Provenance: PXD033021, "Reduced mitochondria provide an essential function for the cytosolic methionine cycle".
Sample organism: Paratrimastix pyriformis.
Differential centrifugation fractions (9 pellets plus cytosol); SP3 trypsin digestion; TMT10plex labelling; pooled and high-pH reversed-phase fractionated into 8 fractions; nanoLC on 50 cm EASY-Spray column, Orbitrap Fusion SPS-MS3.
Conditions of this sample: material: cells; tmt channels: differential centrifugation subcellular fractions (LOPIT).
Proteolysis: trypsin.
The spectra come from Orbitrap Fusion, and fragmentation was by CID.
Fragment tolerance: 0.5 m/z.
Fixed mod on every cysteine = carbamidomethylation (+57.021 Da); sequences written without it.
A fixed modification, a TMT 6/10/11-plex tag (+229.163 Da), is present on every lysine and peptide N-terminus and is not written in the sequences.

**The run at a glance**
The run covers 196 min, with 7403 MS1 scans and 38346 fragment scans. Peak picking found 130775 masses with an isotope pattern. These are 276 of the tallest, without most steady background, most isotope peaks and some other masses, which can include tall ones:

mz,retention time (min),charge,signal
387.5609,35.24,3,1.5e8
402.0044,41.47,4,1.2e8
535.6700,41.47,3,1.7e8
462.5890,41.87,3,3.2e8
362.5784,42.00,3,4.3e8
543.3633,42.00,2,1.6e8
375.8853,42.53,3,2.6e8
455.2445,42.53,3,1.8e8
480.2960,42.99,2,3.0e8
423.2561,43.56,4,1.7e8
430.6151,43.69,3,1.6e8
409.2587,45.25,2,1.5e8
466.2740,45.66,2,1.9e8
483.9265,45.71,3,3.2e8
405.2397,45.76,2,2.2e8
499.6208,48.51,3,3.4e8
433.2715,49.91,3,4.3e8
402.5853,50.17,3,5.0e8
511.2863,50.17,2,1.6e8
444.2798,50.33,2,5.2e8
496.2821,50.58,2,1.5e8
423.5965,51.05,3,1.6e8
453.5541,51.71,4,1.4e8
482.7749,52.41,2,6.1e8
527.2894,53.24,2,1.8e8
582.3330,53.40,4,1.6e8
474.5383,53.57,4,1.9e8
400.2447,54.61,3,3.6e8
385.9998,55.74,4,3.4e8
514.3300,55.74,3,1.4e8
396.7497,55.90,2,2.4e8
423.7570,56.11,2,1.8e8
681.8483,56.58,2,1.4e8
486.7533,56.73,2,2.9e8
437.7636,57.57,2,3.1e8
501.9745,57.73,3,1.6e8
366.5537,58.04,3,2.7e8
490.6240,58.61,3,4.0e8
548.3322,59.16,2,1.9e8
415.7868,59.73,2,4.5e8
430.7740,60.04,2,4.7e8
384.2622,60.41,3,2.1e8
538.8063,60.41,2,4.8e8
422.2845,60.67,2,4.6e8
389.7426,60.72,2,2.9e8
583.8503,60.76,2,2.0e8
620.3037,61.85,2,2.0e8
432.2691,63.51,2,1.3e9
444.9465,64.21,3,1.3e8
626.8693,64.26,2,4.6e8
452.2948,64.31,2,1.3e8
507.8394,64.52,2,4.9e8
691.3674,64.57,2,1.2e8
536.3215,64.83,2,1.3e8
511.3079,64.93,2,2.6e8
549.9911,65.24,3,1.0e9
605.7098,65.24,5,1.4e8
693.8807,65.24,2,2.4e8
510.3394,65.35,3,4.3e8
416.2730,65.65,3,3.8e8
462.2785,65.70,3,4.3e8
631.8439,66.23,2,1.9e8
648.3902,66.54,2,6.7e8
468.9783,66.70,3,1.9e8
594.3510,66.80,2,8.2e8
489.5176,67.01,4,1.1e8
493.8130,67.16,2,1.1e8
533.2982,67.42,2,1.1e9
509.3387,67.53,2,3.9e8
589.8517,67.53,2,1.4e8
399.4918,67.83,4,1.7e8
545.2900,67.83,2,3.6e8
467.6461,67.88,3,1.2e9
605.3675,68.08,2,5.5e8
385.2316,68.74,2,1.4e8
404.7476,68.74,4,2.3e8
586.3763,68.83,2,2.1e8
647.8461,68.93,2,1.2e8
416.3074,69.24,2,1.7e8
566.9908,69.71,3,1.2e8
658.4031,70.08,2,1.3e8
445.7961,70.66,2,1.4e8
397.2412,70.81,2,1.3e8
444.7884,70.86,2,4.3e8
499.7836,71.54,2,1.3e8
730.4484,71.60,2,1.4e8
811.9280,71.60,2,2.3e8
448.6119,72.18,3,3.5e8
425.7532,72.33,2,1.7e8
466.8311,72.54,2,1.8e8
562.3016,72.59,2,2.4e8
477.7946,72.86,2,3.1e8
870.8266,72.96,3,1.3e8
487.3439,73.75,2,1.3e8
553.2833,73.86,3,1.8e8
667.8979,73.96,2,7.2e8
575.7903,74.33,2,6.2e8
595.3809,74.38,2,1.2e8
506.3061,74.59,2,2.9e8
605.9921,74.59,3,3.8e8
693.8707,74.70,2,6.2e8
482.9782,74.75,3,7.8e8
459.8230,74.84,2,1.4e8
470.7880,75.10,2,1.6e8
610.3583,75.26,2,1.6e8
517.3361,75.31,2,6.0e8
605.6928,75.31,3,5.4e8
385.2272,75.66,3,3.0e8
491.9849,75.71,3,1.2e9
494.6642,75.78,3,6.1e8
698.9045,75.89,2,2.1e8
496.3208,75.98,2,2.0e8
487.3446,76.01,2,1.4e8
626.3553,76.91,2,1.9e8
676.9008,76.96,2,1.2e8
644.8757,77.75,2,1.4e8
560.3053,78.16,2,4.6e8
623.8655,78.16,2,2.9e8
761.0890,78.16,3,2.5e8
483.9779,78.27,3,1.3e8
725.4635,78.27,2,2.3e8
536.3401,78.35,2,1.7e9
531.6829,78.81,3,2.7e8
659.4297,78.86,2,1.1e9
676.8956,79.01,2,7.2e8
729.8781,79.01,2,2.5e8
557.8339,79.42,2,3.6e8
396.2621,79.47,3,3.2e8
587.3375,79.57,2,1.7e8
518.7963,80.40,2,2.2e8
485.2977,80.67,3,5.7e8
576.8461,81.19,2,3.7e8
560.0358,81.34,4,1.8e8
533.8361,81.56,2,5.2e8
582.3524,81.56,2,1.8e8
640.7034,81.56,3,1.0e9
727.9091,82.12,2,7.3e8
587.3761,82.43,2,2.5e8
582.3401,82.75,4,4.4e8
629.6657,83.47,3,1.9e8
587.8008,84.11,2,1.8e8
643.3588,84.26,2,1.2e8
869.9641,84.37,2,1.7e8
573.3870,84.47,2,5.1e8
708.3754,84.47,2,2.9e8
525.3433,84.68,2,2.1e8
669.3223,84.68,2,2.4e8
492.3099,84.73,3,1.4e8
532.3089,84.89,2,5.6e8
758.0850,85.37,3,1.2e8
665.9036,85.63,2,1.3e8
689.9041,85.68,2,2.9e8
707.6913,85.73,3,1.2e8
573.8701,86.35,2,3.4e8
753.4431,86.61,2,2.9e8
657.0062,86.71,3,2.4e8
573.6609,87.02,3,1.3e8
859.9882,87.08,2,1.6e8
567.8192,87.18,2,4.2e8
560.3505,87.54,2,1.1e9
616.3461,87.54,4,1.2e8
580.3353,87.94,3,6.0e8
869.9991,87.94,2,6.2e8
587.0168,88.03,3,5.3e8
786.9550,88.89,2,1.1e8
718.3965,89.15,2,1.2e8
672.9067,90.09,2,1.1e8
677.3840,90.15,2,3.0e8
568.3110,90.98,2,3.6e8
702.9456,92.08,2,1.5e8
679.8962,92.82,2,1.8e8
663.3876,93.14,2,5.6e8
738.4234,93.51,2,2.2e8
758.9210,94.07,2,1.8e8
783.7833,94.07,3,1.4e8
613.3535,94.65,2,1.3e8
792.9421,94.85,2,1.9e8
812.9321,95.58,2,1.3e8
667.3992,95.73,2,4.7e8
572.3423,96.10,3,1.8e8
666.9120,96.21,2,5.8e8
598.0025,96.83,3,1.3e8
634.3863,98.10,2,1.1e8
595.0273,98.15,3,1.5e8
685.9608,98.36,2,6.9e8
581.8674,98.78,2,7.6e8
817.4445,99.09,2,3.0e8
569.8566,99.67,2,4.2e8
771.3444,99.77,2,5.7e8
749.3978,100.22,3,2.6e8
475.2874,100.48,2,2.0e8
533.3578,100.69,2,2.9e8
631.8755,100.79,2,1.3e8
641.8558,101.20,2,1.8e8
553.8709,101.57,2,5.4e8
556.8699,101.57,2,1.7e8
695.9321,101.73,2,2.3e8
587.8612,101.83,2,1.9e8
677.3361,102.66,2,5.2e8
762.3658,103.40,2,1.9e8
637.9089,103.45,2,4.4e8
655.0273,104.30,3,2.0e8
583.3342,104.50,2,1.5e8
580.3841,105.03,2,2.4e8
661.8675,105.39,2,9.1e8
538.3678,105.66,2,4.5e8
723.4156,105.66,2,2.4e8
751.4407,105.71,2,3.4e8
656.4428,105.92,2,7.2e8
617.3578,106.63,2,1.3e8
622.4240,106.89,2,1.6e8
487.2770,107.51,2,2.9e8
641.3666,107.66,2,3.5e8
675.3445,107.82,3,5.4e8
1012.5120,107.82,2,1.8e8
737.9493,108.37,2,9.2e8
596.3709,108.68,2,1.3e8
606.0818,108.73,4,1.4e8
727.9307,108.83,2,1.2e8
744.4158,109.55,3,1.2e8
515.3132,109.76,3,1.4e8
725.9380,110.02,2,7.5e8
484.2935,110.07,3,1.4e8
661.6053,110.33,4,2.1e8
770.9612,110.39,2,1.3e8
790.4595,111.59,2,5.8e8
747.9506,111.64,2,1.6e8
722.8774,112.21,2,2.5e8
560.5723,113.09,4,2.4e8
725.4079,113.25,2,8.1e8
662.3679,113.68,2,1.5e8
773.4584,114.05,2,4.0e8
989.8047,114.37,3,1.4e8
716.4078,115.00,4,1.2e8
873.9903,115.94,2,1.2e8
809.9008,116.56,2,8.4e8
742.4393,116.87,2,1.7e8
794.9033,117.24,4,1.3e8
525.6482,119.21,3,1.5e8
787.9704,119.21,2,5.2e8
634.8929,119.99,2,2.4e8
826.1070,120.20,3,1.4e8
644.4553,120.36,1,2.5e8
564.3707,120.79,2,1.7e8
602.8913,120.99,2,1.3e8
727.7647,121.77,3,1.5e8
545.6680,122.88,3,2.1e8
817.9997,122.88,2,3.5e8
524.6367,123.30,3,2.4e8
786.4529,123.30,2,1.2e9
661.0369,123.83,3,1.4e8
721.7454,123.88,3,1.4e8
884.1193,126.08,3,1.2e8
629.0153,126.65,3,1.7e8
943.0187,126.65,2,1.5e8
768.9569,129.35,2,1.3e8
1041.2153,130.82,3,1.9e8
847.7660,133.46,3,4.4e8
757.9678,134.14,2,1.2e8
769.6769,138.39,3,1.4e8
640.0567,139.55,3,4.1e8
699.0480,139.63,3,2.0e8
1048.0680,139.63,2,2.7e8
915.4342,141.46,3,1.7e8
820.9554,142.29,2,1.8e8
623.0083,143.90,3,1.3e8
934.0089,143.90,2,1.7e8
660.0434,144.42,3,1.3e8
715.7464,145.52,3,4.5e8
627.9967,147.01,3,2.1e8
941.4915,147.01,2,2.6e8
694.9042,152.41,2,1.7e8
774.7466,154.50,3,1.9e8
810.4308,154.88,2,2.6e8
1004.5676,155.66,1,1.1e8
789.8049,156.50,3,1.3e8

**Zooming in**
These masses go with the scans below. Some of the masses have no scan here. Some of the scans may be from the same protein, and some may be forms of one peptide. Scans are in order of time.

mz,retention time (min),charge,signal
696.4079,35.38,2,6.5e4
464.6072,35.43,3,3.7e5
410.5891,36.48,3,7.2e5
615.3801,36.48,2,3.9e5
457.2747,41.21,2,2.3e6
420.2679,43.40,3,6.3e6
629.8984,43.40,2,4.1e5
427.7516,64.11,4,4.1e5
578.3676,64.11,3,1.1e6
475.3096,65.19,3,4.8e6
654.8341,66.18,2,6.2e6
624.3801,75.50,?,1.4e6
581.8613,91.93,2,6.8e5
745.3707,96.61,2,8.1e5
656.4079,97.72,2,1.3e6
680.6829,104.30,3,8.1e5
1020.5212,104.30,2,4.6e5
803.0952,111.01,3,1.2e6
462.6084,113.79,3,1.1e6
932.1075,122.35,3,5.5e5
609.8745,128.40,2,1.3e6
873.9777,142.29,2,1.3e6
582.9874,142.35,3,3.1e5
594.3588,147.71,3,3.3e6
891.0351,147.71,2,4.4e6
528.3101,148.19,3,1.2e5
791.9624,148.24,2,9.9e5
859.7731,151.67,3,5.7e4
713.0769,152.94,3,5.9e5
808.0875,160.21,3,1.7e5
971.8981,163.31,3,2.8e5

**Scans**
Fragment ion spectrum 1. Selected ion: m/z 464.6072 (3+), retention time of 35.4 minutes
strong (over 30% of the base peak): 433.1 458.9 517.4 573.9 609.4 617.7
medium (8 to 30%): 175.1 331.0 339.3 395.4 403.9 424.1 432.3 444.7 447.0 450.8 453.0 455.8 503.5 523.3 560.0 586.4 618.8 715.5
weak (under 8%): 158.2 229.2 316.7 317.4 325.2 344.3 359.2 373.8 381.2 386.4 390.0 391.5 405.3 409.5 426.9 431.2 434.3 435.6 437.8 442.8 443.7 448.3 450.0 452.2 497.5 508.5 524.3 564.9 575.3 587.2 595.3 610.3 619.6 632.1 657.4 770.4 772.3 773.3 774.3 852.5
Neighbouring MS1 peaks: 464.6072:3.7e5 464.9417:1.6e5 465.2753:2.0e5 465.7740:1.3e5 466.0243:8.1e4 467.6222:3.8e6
Ranking:
1. RPGHEGGLIAR - 0.99
Fragment assignments: 175.1 -> y1 | 339.3 -> b4^2 | 359.2 -> y3 | 386.4 -> b1 | 403.9 -> b5^2 | 426.9 -> y8^2 | 432.3 -> b6^2 | 458.9 -> p-H2O^3 | 517.4 -> b8^2 | 523.3 -> b3-NH3 | 524.3 -> b3-NH3 M+1 | 573.9 -> b9^2 | 586.4 -> y6 | 587.2 -> y6 M+1 | 609.4 -> b10^2 | 715.5 -> y7 | 852.5 -> y8

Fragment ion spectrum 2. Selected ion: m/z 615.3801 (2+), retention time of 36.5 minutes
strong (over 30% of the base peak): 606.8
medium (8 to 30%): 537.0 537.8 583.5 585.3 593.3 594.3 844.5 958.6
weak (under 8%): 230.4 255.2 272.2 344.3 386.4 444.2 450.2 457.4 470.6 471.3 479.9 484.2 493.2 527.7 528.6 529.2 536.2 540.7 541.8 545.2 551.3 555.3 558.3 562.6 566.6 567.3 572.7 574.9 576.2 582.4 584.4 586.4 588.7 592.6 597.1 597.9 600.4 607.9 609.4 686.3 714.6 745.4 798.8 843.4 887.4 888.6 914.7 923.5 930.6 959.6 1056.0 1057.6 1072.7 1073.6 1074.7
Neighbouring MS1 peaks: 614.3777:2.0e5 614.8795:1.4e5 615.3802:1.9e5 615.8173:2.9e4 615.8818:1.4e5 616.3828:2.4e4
Ranking:
1. RVVTTTAPR - 0.99
Fragment assignments: 255.2 -> y2-NH3 | 386.4 -> b1 | 444.2 -> y4 | 567.3 -> b3-NH3 | 606.8 -> p-H2O^2 | 844.5 -> y8 | 930.6 -> a7 | 958.6 -> b7 | 959.6 -> b7 M+1

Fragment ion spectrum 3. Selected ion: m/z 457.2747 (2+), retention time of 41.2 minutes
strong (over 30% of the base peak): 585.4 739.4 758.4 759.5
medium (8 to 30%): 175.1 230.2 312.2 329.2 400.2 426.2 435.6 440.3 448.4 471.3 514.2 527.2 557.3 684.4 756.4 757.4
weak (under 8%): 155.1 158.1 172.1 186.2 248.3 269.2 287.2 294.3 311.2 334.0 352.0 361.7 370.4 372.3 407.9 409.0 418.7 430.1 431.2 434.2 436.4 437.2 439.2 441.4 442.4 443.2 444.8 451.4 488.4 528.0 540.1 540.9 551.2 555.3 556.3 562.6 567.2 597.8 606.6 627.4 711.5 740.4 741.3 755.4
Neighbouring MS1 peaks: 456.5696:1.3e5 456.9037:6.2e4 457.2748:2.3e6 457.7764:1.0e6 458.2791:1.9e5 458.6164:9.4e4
Ranking:
1. GLANPGR - 0.98
Fragment assignments: 158.1 -> y1-NH3 | 175.1 -> y1 | 287.2 -> b1 | 312.2 -> y3-NH3 | 329.2 -> y3 | 372.3 -> a2 | 400.2 -> b2 | 426.2 -> y4-NH3 | 448.4 -> p-H2O^2 | 471.3 -> b3 | 514.2 -> y5 | 557.3 -> a4 | 585.4 -> b4 | 627.4 -> y6 | 711.5 -> a6 | 739.4 -> b6 | 740.4 -> b6 M+1

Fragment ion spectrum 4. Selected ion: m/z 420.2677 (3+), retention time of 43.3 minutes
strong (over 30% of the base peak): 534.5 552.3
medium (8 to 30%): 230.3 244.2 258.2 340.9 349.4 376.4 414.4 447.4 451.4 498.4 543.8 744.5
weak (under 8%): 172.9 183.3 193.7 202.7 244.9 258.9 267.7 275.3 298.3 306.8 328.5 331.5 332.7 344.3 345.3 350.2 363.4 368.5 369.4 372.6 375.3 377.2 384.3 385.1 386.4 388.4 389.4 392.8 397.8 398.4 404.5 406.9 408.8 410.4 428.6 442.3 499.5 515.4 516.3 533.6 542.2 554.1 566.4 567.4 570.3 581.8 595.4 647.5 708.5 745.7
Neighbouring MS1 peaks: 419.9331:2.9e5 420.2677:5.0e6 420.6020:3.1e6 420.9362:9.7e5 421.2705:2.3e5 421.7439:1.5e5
Ranking:
1. REPISAK - 0.99
Fragment assignments: 193.7 -> b1^2 | 258.2 -> b2^2 | 306.8 -> b3^2 | 363.4 -> b4^2 | 376.4 -> y1 | 377.2 -> y1 M+1 | 386.4 -> b1 | 406.9 -> b5^2 | 414.4 -> p-H2O^3 | 442.3 -> b6^2 | 447.4 -> y2 | 498.4 -> b2-NH3 | 499.5 -> b2-NH3 M+1 | 515.4 -> b2 | 534.5 -> y3 | 595.4 -> b3-NH3 | 708.5 -> b4-NH3 | 744.5 -> y5

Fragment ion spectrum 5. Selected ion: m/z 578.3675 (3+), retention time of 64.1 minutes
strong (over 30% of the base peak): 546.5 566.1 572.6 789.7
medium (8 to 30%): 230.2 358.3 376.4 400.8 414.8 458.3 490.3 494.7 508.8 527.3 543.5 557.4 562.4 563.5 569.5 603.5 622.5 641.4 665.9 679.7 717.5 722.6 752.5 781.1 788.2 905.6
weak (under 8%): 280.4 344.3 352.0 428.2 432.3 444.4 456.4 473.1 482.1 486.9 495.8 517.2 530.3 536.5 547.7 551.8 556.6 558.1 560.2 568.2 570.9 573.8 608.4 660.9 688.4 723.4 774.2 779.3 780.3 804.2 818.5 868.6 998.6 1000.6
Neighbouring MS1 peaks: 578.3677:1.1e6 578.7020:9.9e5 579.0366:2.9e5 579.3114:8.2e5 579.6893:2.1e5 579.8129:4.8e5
Ranking:
1. KQLSTNINK - 0.99
Fragment assignments: 358.3 -> y1-H2O or b2^2 | 376.4 -> y1 | 400.8 -> y5-H2O^2 | 414.8 -> b3^2 | 458.3 -> b4^2 | 490.3 -> y2 | 508.8 -> b5^2 | 566.1 -> b6^2 | 572.6 -> p-H2O^3 | 603.5 -> y3 | 622.5 -> b7^2 | 679.7 -> b8^2 | 717.5 -> y4 | 818.5 -> y5 | 905.6 -> y6

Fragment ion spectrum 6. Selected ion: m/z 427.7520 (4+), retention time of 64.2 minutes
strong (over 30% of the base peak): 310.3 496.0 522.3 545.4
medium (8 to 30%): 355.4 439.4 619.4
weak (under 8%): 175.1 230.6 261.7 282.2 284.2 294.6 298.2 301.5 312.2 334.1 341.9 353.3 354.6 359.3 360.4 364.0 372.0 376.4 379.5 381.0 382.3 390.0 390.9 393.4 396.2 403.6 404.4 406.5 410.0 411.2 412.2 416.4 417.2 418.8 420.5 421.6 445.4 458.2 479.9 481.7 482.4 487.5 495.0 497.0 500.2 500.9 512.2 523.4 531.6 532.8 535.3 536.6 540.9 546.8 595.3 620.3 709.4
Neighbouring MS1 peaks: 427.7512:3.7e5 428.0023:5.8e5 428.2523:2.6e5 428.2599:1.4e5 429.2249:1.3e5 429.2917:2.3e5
Ranking:
1. EVHNPALVPPIHR - 0.99
Fragment assignments: 175.1 -> y1 | 310.3 -> y5^2 | 312.2 -> y2 | 355.4 -> b4^2 | 359.3 -> b1 | 439.4 -> b6^2 | 496.0 -> b7^2 | 522.3 -> y4 | 523.4 -> y4 M+1 | 545.4 -> b8^2 | 595.3 -> b3 | 619.4 -> y5 | 620.3 -> y5 M+1 | 709.4 -> b4

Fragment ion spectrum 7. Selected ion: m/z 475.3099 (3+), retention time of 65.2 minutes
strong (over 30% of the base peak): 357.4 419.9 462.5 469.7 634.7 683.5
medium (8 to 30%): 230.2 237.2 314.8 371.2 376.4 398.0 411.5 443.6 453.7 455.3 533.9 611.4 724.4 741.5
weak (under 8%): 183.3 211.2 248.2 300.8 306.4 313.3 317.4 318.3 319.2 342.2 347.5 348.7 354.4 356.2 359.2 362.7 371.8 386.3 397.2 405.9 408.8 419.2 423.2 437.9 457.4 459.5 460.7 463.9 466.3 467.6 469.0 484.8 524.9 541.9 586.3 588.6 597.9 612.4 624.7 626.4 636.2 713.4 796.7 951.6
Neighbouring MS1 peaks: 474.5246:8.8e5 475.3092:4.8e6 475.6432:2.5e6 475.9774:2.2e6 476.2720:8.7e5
Ranking:
1. RQNLPLPK - 0.99
Fragment assignments: 237.2 -> y2^2 | 314.8 -> b3^2 | 371.2 -> b4^2 | 376.4 -> y1 | 386.3 -> b1 | 419.9 -> b5^2 | 455.3 -> y2-H2O | 469.7 -> p-H2O^3 | 524.9 -> b7^2 | 611.4 -> b3-NH3 | 612.4 -> b3-NH3 M+1 | 683.5 -> y4 | 741.5 -> b4 | 796.7 -> y5 | 951.6 -> b6

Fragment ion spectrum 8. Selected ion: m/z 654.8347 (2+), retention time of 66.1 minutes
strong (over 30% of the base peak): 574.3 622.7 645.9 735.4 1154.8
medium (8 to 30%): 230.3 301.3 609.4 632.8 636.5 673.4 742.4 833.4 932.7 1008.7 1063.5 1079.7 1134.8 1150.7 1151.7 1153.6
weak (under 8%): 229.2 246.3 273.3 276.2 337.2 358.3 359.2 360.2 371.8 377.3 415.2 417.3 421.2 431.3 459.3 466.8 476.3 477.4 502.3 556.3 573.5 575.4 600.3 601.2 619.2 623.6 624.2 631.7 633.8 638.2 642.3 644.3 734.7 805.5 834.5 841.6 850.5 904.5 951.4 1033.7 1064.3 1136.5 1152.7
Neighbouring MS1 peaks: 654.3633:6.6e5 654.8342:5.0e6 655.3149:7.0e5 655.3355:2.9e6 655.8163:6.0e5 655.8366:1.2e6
Ranking:
1. AGTDVCVMAR - 0.99
Fragment assignments: 229.2 -> y2-NH3 | 246.3 -> y2 | 273.3 -> a1 | 301.3 -> b1 | 358.3 -> b2 | 360.2 -> y3-NH3 | 377.3 -> y3 | 476.3 -> y4 | 574.3 -> b4 | 575.4 -> b4 M+1 | 619.2 -> y5-NH3 | 636.5 -> y5 | 645.9 -> p-H2O^2 | 673.4 -> b5 | 735.4 -> y6 | 833.4 -> b6 or y7-NH3 | 850.5 -> y7 | 904.5 -> a7 | 932.7 -> b7 | 951.4 -> y8 | 1008.7 -> y9 | 1063.5 -> b8 | 1134.8 -> b9

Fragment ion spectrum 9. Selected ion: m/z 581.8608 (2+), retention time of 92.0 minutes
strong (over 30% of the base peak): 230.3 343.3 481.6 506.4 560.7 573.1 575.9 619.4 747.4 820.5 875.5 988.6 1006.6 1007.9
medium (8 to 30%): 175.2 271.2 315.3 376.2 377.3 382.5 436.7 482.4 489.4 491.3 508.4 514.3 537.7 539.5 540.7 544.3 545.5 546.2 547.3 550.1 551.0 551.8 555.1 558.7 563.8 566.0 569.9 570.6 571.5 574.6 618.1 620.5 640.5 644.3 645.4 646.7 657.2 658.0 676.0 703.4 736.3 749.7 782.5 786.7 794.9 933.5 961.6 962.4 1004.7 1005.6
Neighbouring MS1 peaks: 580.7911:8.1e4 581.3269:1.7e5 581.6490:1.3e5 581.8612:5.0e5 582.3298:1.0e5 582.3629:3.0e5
Ranking:
1. LYLQQLR - 0.99
Fragment assignments: 175.2 -> y1 | 271.2 -> y2-NH3 | 315.3 -> a1 | 343.3 -> b1 | 506.4 -> b2 | 544.3 -> y4 | 573.1 -> p-H2O^2 | 619.4 -> b3 | 620.5 -> b3 M+1 | 747.4 -> b4 | 820.5 -> y6 | 875.5 -> b5 | 988.6 -> b6

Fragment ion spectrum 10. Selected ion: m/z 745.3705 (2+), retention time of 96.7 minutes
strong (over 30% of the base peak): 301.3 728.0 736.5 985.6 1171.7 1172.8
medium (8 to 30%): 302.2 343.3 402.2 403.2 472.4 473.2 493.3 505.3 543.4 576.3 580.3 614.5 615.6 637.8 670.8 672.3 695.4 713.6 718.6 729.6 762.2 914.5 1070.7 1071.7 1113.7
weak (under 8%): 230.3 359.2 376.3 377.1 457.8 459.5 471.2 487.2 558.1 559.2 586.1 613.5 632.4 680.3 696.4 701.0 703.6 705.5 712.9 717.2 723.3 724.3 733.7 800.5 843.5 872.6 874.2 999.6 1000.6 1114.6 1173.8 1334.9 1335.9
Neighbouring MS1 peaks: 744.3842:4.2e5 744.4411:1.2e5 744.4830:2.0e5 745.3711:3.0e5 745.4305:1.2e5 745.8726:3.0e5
Ranking:
1. ISNAIDAAQGDGE - 0.99
Fragment assignments: 343.3 -> b1 | 359.2 -> y4-H2O | 402.2 -> a2 | 487.2 -> y5-H2O | 505.3 -> y5 | 559.2 -> y6-NH3 | 576.3 -> y6 | 736.5 -> p-H2O^2 | 843.5 -> b6 | 914.5 -> b7 | 985.6 -> b8 | 1113.7 -> b9 | 1114.6 -> b9 M+1

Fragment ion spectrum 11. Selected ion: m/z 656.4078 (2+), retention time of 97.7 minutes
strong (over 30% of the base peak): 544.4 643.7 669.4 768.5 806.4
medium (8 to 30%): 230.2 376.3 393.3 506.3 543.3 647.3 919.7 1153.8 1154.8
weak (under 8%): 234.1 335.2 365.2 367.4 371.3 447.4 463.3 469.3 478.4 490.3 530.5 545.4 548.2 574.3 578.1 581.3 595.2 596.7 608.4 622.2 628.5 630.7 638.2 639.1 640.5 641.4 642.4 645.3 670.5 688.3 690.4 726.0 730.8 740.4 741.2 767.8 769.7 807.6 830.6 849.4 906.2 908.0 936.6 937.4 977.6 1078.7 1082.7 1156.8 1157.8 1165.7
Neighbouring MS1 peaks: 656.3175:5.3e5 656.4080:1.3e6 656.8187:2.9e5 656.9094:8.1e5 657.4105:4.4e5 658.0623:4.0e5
Ranking:
1. YLYVPAK - 0.99
Fragment assignments: 365.2 -> a1 | 376.3 -> y1 | 393.3 -> b1 | 447.4 -> y2 | 478.4 -> a2 | 506.3 -> b2 | 544.4 -> y3 | 545.4 -> y3 M+1 | 641.4 -> a3 | 643.7 -> y4 | 647.3 -> p-H2O^2 | 669.4 -> b3 | 670.5 -> b3 M+1 | 740.4 -> a4 | 768.5 -> b4 | 769.7 -> b4 M+1 | 806.4 -> y5 | 919.7 -> y6 | 936.6 -> b6

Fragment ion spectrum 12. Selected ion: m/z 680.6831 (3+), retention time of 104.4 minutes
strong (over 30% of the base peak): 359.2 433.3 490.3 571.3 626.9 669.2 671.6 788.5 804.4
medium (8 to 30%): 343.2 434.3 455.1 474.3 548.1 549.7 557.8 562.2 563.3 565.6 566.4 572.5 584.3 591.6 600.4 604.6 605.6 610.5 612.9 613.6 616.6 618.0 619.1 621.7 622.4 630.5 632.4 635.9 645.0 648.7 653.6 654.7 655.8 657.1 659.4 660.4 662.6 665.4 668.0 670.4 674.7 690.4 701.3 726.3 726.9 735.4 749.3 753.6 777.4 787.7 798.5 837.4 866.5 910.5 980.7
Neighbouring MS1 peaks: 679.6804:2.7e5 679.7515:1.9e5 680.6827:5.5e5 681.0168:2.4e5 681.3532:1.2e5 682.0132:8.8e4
Ranking:
1. LFPNSPNDQLNPDPSR - 0.98
Fragment assignments: 343.2 -> b1 | 359.2 -> y3 | 474.3 -> y4 | 490.3 -> b2 | 571.3 -> y5 | 626.9 -> y11^2 | 701.3 -> b4 | 735.4 -> b11^2 | 788.5 -> b5 | 798.5 -> y7

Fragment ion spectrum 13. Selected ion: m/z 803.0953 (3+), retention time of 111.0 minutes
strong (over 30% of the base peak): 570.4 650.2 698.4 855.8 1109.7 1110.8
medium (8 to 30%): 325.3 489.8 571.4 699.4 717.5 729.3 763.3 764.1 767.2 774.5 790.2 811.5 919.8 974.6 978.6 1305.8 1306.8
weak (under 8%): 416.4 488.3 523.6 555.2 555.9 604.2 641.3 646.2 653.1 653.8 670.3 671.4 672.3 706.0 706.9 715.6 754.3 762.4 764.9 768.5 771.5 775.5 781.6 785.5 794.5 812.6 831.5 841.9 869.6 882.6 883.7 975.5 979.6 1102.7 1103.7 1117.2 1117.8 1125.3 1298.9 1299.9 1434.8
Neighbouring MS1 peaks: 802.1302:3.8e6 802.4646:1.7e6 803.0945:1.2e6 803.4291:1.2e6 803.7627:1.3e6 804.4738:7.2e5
Ranking:
1. ITTTQGM(ox)MPVQYIQPGQIR - 0.98
Fragment assignments: 489.8 -> b7^2 | 570.4 -> y5 | 571.4 -> y5 M+1 | 650.2 -> y11^2 | 698.4 -> y6 | 699.4 -> y6 M+1 | 715.6 -> y12^2 | 717.5 -> b11^2 | 774.5 -> b5 | 775.5 -> b5 M+1 | 790.2 -> b12-H2O^2 | 794.5 -> y7-NH3 | 811.5 -> y7 | 812.6 -> y7 M+1 | 831.5 -> b6 | 855.8 -> b13^2 | 919.8 -> b14^2 | 974.6 -> y8 | 975.5 -> y8 M+1 | 978.6 -> b7 | 979.6 -> b7 M+1 | 1102.7 -> y9 | 1109.7 -> b8 | 1110.8 -> b8 M+1 | 1117.2 -> b18^2 | 1298.9 -> y11 | 1299.9 -> y11 M+1 | 1305.8 -> b10 | 1306.8 -> b10 M+1

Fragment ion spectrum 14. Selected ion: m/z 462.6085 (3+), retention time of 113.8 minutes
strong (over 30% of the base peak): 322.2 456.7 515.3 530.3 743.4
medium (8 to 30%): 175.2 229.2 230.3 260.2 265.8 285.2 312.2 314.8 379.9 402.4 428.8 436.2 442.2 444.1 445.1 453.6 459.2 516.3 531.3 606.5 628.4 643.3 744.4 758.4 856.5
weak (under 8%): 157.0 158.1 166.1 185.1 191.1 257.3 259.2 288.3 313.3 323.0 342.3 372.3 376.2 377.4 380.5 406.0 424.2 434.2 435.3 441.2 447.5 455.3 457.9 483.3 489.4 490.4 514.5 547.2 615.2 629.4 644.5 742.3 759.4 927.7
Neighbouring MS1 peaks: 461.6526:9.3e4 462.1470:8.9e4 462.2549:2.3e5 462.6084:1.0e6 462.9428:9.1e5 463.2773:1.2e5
Ranking:
1. ATLLDLAFHR - 0.99
Fragment assignments: 175.2 -> y1 | 265.8 -> y4^2 | 312.2 -> y2 | 314.8 -> b4^2 | 322.2 -> y5^2 | 372.3 -> b5^2 | 379.9 -> y6^2 | 428.8 -> b6^2 | 436.2 -> y7^2 | 441.2 -> y3-H2O | 442.2 -> y3-NH3 | 455.3 -> b7-H2O^2 | 456.7 -> p-H2O^3 | 459.2 -> y3 | 515.3 -> b3 | 516.3 -> b3 M+1 | 530.3 -> y4 | 531.3 -> y4 M+1 | 606.5 -> b9^2 | 628.4 -> b4 | 629.4 -> b4 M+1 | 643.3 -> y5 | 644.5 -> y5 M+1 | 743.4 -> b5 | 744.4 -> b5 M+1 | 758.4 -> y6 | 759.4 -> y6 M+1 | 856.5 -> b6 | 927.7 -> b7

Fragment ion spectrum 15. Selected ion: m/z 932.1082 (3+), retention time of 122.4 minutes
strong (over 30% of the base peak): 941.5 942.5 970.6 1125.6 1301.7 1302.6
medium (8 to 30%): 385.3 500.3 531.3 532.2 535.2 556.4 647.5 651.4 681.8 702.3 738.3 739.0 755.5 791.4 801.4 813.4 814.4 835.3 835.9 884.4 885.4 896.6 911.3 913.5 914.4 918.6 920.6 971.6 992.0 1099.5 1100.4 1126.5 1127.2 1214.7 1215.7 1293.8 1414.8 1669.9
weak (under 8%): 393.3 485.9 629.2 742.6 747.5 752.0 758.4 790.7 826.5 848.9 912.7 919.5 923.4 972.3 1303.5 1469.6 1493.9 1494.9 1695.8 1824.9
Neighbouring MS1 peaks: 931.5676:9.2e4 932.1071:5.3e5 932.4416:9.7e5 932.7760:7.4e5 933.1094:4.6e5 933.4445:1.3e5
Ranking:
1. YYWAQPSPASISDEPDEEDPIR - 0.99
Fragment assignments: 385.3 -> y3 | 393.3 -> b1 | 485.9 -> y8^2 | 500.3 -> y4 | 556.4 -> b2 | 629.2 -> y5 | 647.5 -> b9^2 | 651.4 -> y11^2 | 747.5 -> b11^2 | 758.4 -> y6 | 813.4 -> b4 | 814.4 -> b4 M+1 | 826.5 -> y15-H2O^2 | 835.3 -> y15^2 | 848.9 -> b13^2 | 918.6 -> y17-H2O^2 | 923.4 -> b5-H2O | 941.5 -> b5 | 942.5 -> b5 M+1 | 970.6 -> y8 | 971.6 -> y8 M+1 | 1099.5 -> y9 | 1100.4 -> y9 M+1 | 1125.6 -> b7 | 1126.5 -> b7 M+1 | 1214.7 -> y10 | 1215.7 -> y10 M+1 | 1293.8 -> b9 | 1301.7 -> y11 | 1302.6 -> y11 M+1 | 1414.8 -> y12 | 1493.9 -> b11 | 1494.9 -> b11 M+1 | 1669.9 -> y15 | 1695.8 -> b13 | 1824.9 -> b14

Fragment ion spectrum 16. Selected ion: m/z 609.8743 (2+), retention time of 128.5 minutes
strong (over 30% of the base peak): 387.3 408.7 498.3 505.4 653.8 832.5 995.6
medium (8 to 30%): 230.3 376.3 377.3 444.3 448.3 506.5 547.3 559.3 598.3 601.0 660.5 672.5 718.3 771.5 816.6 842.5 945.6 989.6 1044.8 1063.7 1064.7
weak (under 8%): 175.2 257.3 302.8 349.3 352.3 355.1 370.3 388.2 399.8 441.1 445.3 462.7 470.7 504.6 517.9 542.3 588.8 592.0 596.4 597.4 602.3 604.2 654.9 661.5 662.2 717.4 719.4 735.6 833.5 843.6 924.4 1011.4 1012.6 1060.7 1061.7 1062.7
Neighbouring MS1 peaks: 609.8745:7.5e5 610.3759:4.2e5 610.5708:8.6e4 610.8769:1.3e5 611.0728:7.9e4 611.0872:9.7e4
Ranking:
1. FAVLGDLVR - 0.99
Fragment assignments: 175.2 -> y1 | 257.3 -> y2-NH3 | 349.3 -> a1 | 370.3 -> y3-NH3 | 377.3 -> b1 | 387.3 -> y3 | 388.2 -> y3 M+1 | 448.3 -> b2 | 542.3 -> y5-NH3 | 547.3 -> b3 | 559.3 -> y5 | 601.0 -> p-H2O^2 | 660.5 -> b4 | 661.5 -> b4 M+1 | 672.5 -> y6 | 717.4 -> b5 | 771.5 -> y7 | 832.5 -> b6 | 833.5 -> b6 M+1 | 842.5 -> y8 | 843.6 -> y8 M+1 | 945.6 -> b7

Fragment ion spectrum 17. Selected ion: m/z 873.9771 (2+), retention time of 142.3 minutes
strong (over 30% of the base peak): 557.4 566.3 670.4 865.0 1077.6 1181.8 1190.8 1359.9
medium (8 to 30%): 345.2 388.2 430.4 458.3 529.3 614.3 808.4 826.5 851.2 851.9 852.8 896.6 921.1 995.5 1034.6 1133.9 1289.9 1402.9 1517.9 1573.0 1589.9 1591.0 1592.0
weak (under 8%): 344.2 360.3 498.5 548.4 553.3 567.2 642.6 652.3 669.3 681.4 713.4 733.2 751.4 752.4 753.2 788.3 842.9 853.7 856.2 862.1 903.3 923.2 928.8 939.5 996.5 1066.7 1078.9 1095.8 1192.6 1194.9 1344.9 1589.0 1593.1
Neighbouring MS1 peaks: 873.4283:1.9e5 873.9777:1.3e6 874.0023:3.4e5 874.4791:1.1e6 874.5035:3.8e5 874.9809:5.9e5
Ranking:
1. DLVLPEVADYIDR - 0.99
Fragment assignments: 345.2 -> b1 | 430.4 -> a2 | 458.3 -> b2 | 529.3 -> a3 | 548.4 -> y4-H2O | 557.4 -> b3 | 566.3 -> y4 | 567.2 -> y4 M+1 | 642.6 -> a4 | 652.3 -> b4-H2O | 670.4 -> b4 | 681.4 -> y5 | 752.4 -> y6 | 865.0 -> p-H2O^2 | 896.6 -> b6 | 995.5 -> b7 | 996.5 -> b7 M+1 | 1066.7 -> b8 | 1077.6 -> y9 | 1181.8 -> b9 | 1190.8 -> y10 | 1289.9 -> y11 | 1344.9 -> b10 | 1402.9 -> y12 | 1573.0 -> b12

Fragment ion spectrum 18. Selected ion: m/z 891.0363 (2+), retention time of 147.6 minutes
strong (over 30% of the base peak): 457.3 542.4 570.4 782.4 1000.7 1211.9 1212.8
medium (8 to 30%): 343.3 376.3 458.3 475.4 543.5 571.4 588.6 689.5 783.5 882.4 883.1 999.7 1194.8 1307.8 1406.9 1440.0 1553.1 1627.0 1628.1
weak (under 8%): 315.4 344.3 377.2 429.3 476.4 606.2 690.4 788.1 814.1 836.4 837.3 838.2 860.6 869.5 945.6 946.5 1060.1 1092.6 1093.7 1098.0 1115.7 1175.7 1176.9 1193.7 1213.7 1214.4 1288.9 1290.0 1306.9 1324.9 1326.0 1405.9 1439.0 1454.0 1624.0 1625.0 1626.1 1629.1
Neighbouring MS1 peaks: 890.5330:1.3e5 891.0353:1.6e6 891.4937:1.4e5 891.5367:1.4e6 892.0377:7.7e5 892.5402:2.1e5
Ranking:
1. LNIPDYFTIVK - 0.99
Fragment assignments: 315.4 -> a1 | 343.3 -> b1 | 376.3 -> y1 | 377.2 -> y1 M+1 | 429.3 -> a2 | 457.3 -> b2 | 458.3 -> b2 M+1 | 475.4 -> y2 | 476.4 -> y2 M+1 | 542.4 -> a3 | 570.4 -> b3 | 588.6 -> y3 | 689.5 -> y4 | 690.4 -> y4 M+1 | 782.4 -> b5 | 783.5 -> b5 M+1 | 882.4 -> p-H2O^2 | 945.6 -> b6 | 999.7 -> y6 | 1092.6 -> b7 | 1175.7 -> b8-H2O | 1211.9 -> y8 | 1288.9 -> b9-H2O | 1307.8 -> y9-NH3 | 1324.9 -> y9 | 1405.9 -> b10 | 1439.0 -> y10

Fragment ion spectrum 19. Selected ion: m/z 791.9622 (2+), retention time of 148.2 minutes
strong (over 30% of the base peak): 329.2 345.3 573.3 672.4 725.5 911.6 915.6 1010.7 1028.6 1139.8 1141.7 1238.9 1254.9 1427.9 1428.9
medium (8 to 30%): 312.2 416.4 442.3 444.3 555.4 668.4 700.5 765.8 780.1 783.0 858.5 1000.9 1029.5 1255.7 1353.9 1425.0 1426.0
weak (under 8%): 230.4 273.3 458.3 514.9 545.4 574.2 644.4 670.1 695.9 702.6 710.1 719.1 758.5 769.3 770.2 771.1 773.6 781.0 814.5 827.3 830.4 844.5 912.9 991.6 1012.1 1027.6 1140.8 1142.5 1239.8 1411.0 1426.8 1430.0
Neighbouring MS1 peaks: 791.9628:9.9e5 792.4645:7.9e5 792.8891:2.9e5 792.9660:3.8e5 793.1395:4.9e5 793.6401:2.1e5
Ranking:
1. DVEVWGILLPGR - 0.99
Fragment assignments: 312.2 -> y3-NH3 | 329.2 -> y3 | 345.3 -> b1 | 416.4 -> a2 | 442.3 -> y4 | 444.3 -> b2 | 545.4 -> a3 | 555.4 -> y5 or b3-H2O | 573.3 -> b3 | 574.2 -> b3 M+1 | 644.4 -> a4 | 668.4 -> y6 | 672.4 -> b4 | 725.5 -> y7 | 783.0 -> p-H2O^2 | 830.4 -> a5 | 858.5 -> b5 | 911.6 -> y8 | 915.6 -> b6 | 1010.7 -> y9 | 1028.6 -> b7 | 1029.5 -> b7 M+1 | 1139.8 -> y10 | 1140.8 -> y10 M+1 | 1141.7 -> b8 | 1238.9 -> y11 | 1239.8 -> y11 M+1 | 1254.9 -> b9

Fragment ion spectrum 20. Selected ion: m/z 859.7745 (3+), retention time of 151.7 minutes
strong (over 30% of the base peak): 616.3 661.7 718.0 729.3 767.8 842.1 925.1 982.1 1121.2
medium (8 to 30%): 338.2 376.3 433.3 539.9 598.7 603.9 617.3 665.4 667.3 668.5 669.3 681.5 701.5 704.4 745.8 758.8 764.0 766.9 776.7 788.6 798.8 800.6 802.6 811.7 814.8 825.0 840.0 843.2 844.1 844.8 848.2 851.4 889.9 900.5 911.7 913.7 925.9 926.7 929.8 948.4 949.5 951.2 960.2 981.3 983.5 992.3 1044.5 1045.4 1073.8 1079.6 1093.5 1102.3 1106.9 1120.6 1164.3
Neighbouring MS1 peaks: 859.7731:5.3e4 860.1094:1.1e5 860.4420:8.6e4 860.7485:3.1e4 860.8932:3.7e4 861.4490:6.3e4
Ranking:
1. GPAPVNAIEQDIVDEAIN(deam)YYR - 0.85
2. something else - 0.15
Fragment assignments: 338.2 -> y2 | 603.9 -> b10^2 | 616.3 -> y4 | 617.3 -> y4 M+1 | 661.7 -> b11^2 | 718.0 -> b12^2 | 729.3 -> y5 | 767.8 -> b13^2 | 800.6 -> y6 | 825.0 -> b14^2 | 925.1 -> b16^2 | 949.5 -> b8 | 1044.5 -> y8 | 1045.4 -> y8 M+1 | 1120.6 -> b19^2

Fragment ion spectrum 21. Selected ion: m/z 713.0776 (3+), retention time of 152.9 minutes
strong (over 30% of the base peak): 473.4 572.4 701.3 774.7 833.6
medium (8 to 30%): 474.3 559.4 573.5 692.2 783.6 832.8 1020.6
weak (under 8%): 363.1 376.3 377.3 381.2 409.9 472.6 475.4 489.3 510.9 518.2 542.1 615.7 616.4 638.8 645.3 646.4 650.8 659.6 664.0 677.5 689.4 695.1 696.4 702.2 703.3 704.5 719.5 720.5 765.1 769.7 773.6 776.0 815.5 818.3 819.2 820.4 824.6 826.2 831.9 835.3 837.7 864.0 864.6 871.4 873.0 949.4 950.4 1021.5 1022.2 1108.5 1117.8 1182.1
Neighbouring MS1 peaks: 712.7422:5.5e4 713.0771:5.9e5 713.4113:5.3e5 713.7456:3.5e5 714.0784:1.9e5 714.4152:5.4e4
Ranking:
1. QLAFEMAPLSTFVPK - 0.99
Fragment assignments: 376.3 -> y1 | 377.3 -> y1 M+1 | 473.4 -> y2 | 474.3 -> y2 M+1 | 559.4 -> b8^2 or y8^2 | 572.4 -> y3 | 573.5 -> y3 M+1 | 659.6 -> b10^2 | 719.5 -> y4 | 720.5 -> y4 M+1 | 774.7 -> b12-H2O^2 | 783.6 -> b12^2 | 832.8 -> b13^2 | 1020.6 -> y7 or b7

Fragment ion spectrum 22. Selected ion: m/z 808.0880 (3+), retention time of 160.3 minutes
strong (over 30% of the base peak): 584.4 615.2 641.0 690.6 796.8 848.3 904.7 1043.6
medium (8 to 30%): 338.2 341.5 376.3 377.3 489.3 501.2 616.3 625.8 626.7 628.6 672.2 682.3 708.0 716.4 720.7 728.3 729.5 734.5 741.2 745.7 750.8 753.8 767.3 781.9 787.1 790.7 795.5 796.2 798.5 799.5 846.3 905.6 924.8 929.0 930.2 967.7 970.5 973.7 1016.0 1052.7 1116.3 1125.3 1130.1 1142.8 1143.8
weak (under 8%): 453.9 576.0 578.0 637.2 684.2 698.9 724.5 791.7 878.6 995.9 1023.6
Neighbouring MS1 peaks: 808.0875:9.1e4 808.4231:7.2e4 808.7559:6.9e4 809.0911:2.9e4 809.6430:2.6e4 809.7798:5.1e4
Compared with scan 20, this peptide measures about 155.06 Da lighter. Shared peaks include scan 20's y2. Shifted by that mass, divided by the ion's charge: scan 20's b11^2 to 584.4 (b9^2 here), b13^2 to 690.6 (b11^2 here).
Ranking:
1. APVNAIEQDIVDEAINYYR - 0.99
Fragment assignments: 338.2 -> y2 | 501.2 -> y3 | 584.4 -> b9^2 | 615.2 -> y4 | 616.3 -> y4 M+1 | 628.6 -> y10^2 | 641.0 -> b10^2 | 682.3 -> b5 | 690.6 -> b11^2 | 728.3 -> y5 | 795.5 -> b6 | 799.5 -> y6 | 848.3 -> b14^2 | 904.7 -> b15^2 | 1043.6 -> y8 | 1052.7 -> b8

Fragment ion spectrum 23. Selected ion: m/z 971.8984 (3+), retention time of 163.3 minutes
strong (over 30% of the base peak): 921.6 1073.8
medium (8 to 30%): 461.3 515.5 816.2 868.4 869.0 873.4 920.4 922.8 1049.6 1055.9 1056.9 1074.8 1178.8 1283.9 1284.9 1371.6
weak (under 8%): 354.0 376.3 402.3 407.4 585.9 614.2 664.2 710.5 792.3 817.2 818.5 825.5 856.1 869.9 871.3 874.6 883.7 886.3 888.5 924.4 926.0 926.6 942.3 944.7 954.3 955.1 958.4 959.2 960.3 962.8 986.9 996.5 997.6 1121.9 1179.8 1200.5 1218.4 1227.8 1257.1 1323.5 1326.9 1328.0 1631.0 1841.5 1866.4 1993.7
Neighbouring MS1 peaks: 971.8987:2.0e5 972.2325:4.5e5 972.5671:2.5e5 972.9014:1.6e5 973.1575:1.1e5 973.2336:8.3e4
Ranking:
1. WVASTVSIPLPAANVEQPPLVIQVR - 0.90
Fragment assignments: 402.3 -> y3 | 461.3 -> y8^2 | 515.5 -> y4 or b2 | 816.2 -> y15^2 | 868.4 -> b15^2 | 1049.6 -> y9 | 1055.9 -> b8-H2O | 1056.9 -> b8-H2O M+1 | 1073.8 -> b8 | 1074.8 -> b8 M+1 | 1178.8 -> y10 | 1179.8 -> y10 M+1 | 1283.9 -> b10 | 1284.9 -> b10 M+1 | 1631.0 -> y15

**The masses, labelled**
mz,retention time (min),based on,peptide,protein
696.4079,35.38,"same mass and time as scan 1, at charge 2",RPGHEGGLIAR,Membrane-bound O-acyltransferase family MBOAT protein (A0ABQ8UVV3)
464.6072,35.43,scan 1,RPGHEGGLIAR,Membrane-bound O-acyltransferase family MBOAT protein (A0ABQ8UVV3)
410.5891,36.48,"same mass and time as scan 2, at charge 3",RVVTTTAPR,Saposin B-type domain-containing protein (A0ABQ8UW07)
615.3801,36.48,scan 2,RVVTTTAPR,Saposin B-type domain-containing protein (A0ABQ8UW07)
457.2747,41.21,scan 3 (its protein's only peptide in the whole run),GLANPGR,U4/U6 small nuclear ribonucleoprotein Prp31 (A0ABQ8U6K0) (rests on one peptide)
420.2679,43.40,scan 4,REPISAK,Beta-ketoacyl synthase (A0ABQ8UV11)
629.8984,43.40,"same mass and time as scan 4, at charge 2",REPISAK,Beta-ketoacyl synthase (A0ABQ8UV11)
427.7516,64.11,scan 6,EVHNPALVPPIHR,Inorganic polyphosphate/ATP-NAD kinase (A0ABQ8UPW6)
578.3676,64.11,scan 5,KQLSTNINK,RING3 protein (A0ABQ8UEW8)
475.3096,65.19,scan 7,RQNLPLPK,Beta-ketoacyl synthase (A0ABQ8UV11)
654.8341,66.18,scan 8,AGTDVCVMAR,RING3 protein (A0ABQ8UEW8)
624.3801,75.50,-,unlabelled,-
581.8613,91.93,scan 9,LYLQQLR,Actin-related protein 2/3 complex subunit 3 (A0ABQ8UT04)
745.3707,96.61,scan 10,ISNAIDAAQGDGE,Membrane-bound O-acyltransferase family MBOAT protein (A0ABQ8UVV3)
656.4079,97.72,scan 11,YLYVPAK,Membrane-bound O-acyltransferase family MBOAT protein (A0ABQ8UVV3)
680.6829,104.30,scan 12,LFPNSPNDQLNPDPSR,Membrane-bound O-acyltransferase family MBOAT protein (A0ABQ8UVV3)
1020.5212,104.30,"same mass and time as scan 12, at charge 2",LFPNSPNDQLNPDPSR,Membrane-bound O-acyltransferase family MBOAT protein (A0ABQ8UVV3)
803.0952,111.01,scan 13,ITTTQGM(ox)MPVQYIQPGQIR,Saposin B-type domain-containing protein (A0ABQ8UW07)
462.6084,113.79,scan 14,ATLLDLAFHR,Inorganic polyphosphate/ATP-NAD kinase (A0ABQ8UPW6)
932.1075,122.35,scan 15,YYWAQPSPASISDEPDEEDPIR,F-box domain-containing protein (A0ABQ8URD8)
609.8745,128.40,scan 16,FAVLGDLVR,F-box domain-containing protein (A0ABQ8URD8)
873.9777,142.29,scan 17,DLVLPEVADYIDR,Inorganic polyphosphate/ATP-NAD kinase (A0ABQ8UPW6)
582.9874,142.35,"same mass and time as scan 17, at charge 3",DLVLPEVADYIDR,Inorganic polyphosphate/ATP-NAD kinase (A0ABQ8UPW6)
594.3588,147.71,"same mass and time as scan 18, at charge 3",LNIPDYFTIVK,RING3 protein (A0ABQ8UEW8)
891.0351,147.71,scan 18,LNIPDYFTIVK,RING3 protein (A0ABQ8UEW8)
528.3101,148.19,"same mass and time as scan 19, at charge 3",DVEVWGILLPGR,Beta-ketoacyl synthase (A0ABQ8UV11)
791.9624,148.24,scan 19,DVEVWGILLPGR,Beta-ketoacyl synthase (A0ABQ8UV11)
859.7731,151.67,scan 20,GPAPVNAIEQDIVDEAIN(deam)YYR,Actin-related protein 2/3 complex subunit 3 (A0ABQ8UT04)
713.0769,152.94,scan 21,QLAFEMAPLSTFVPK,F-box domain-containing protein (A0ABQ8URD8)
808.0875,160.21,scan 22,APVNAIEQDIVDEAINYYR,Actin-related protein 2/3 complex subunit 3 (A0ABQ8UT04)
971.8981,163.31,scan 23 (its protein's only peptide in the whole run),WVASTVSIPLPAANVEQPPLVIQVR,Uncharacterized protein (A0ABQ8UHV0) (rests on one peptide)

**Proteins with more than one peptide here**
- Scans 1, 10, 11 and 12: 4 peptides of Membrane-bound O-acyltransferase family MBOAT protein (PAPYR_2729, A0ABQ8UVV3). These scans cover residues 92-107, 439-445, 497-507 and 574-586 of its 586 residues.
- Scans 2 and 13: 2 peptides of Saposin B-type domain-containing protein (PAPYR_2130, A0ABQ8UW07). These scans cover residues 225-243 and 252-260 of its 380 residues.
- Scans 4, 7 and 19: 3 peptides of Beta-ketoacyl synthase (PAPYR_159, A0ABQ8UV11). These scans cover residues 50-61, 113-120 and 138-144 of its 263 residues.
- Scans 5, 8 and 18: 3 peptides of RING3 protein (PAPYR_8062, A0ABQ8UEW8). These scans cover residues 64-74, 114-123 and 214-222 of its 533 residues.
- Scans 6, 14 and 17: 3 peptides of Inorganic polyphosphate/ATP-NAD kinase (PAPYR_2238, A0ABQ8UPW6). These scans cover residues 89-111 and 401-413 of its 683 residues.
- Scans 9, 20 and 22: 3 peptides of Actin-related protein 2/3 complex subunit 3 (PAPYR_854, A0ABQ8UT04). These scans cover residues 36-56 and 135-141 of its 194 residues.
- Scans 15, 16 and 21: 3 peptides of F-box domain-containing protein (PAPYR_3678, A0ABQ8URD8). These scans cover residues 33-41, 51-65 and 366-387 of its 1064 residues.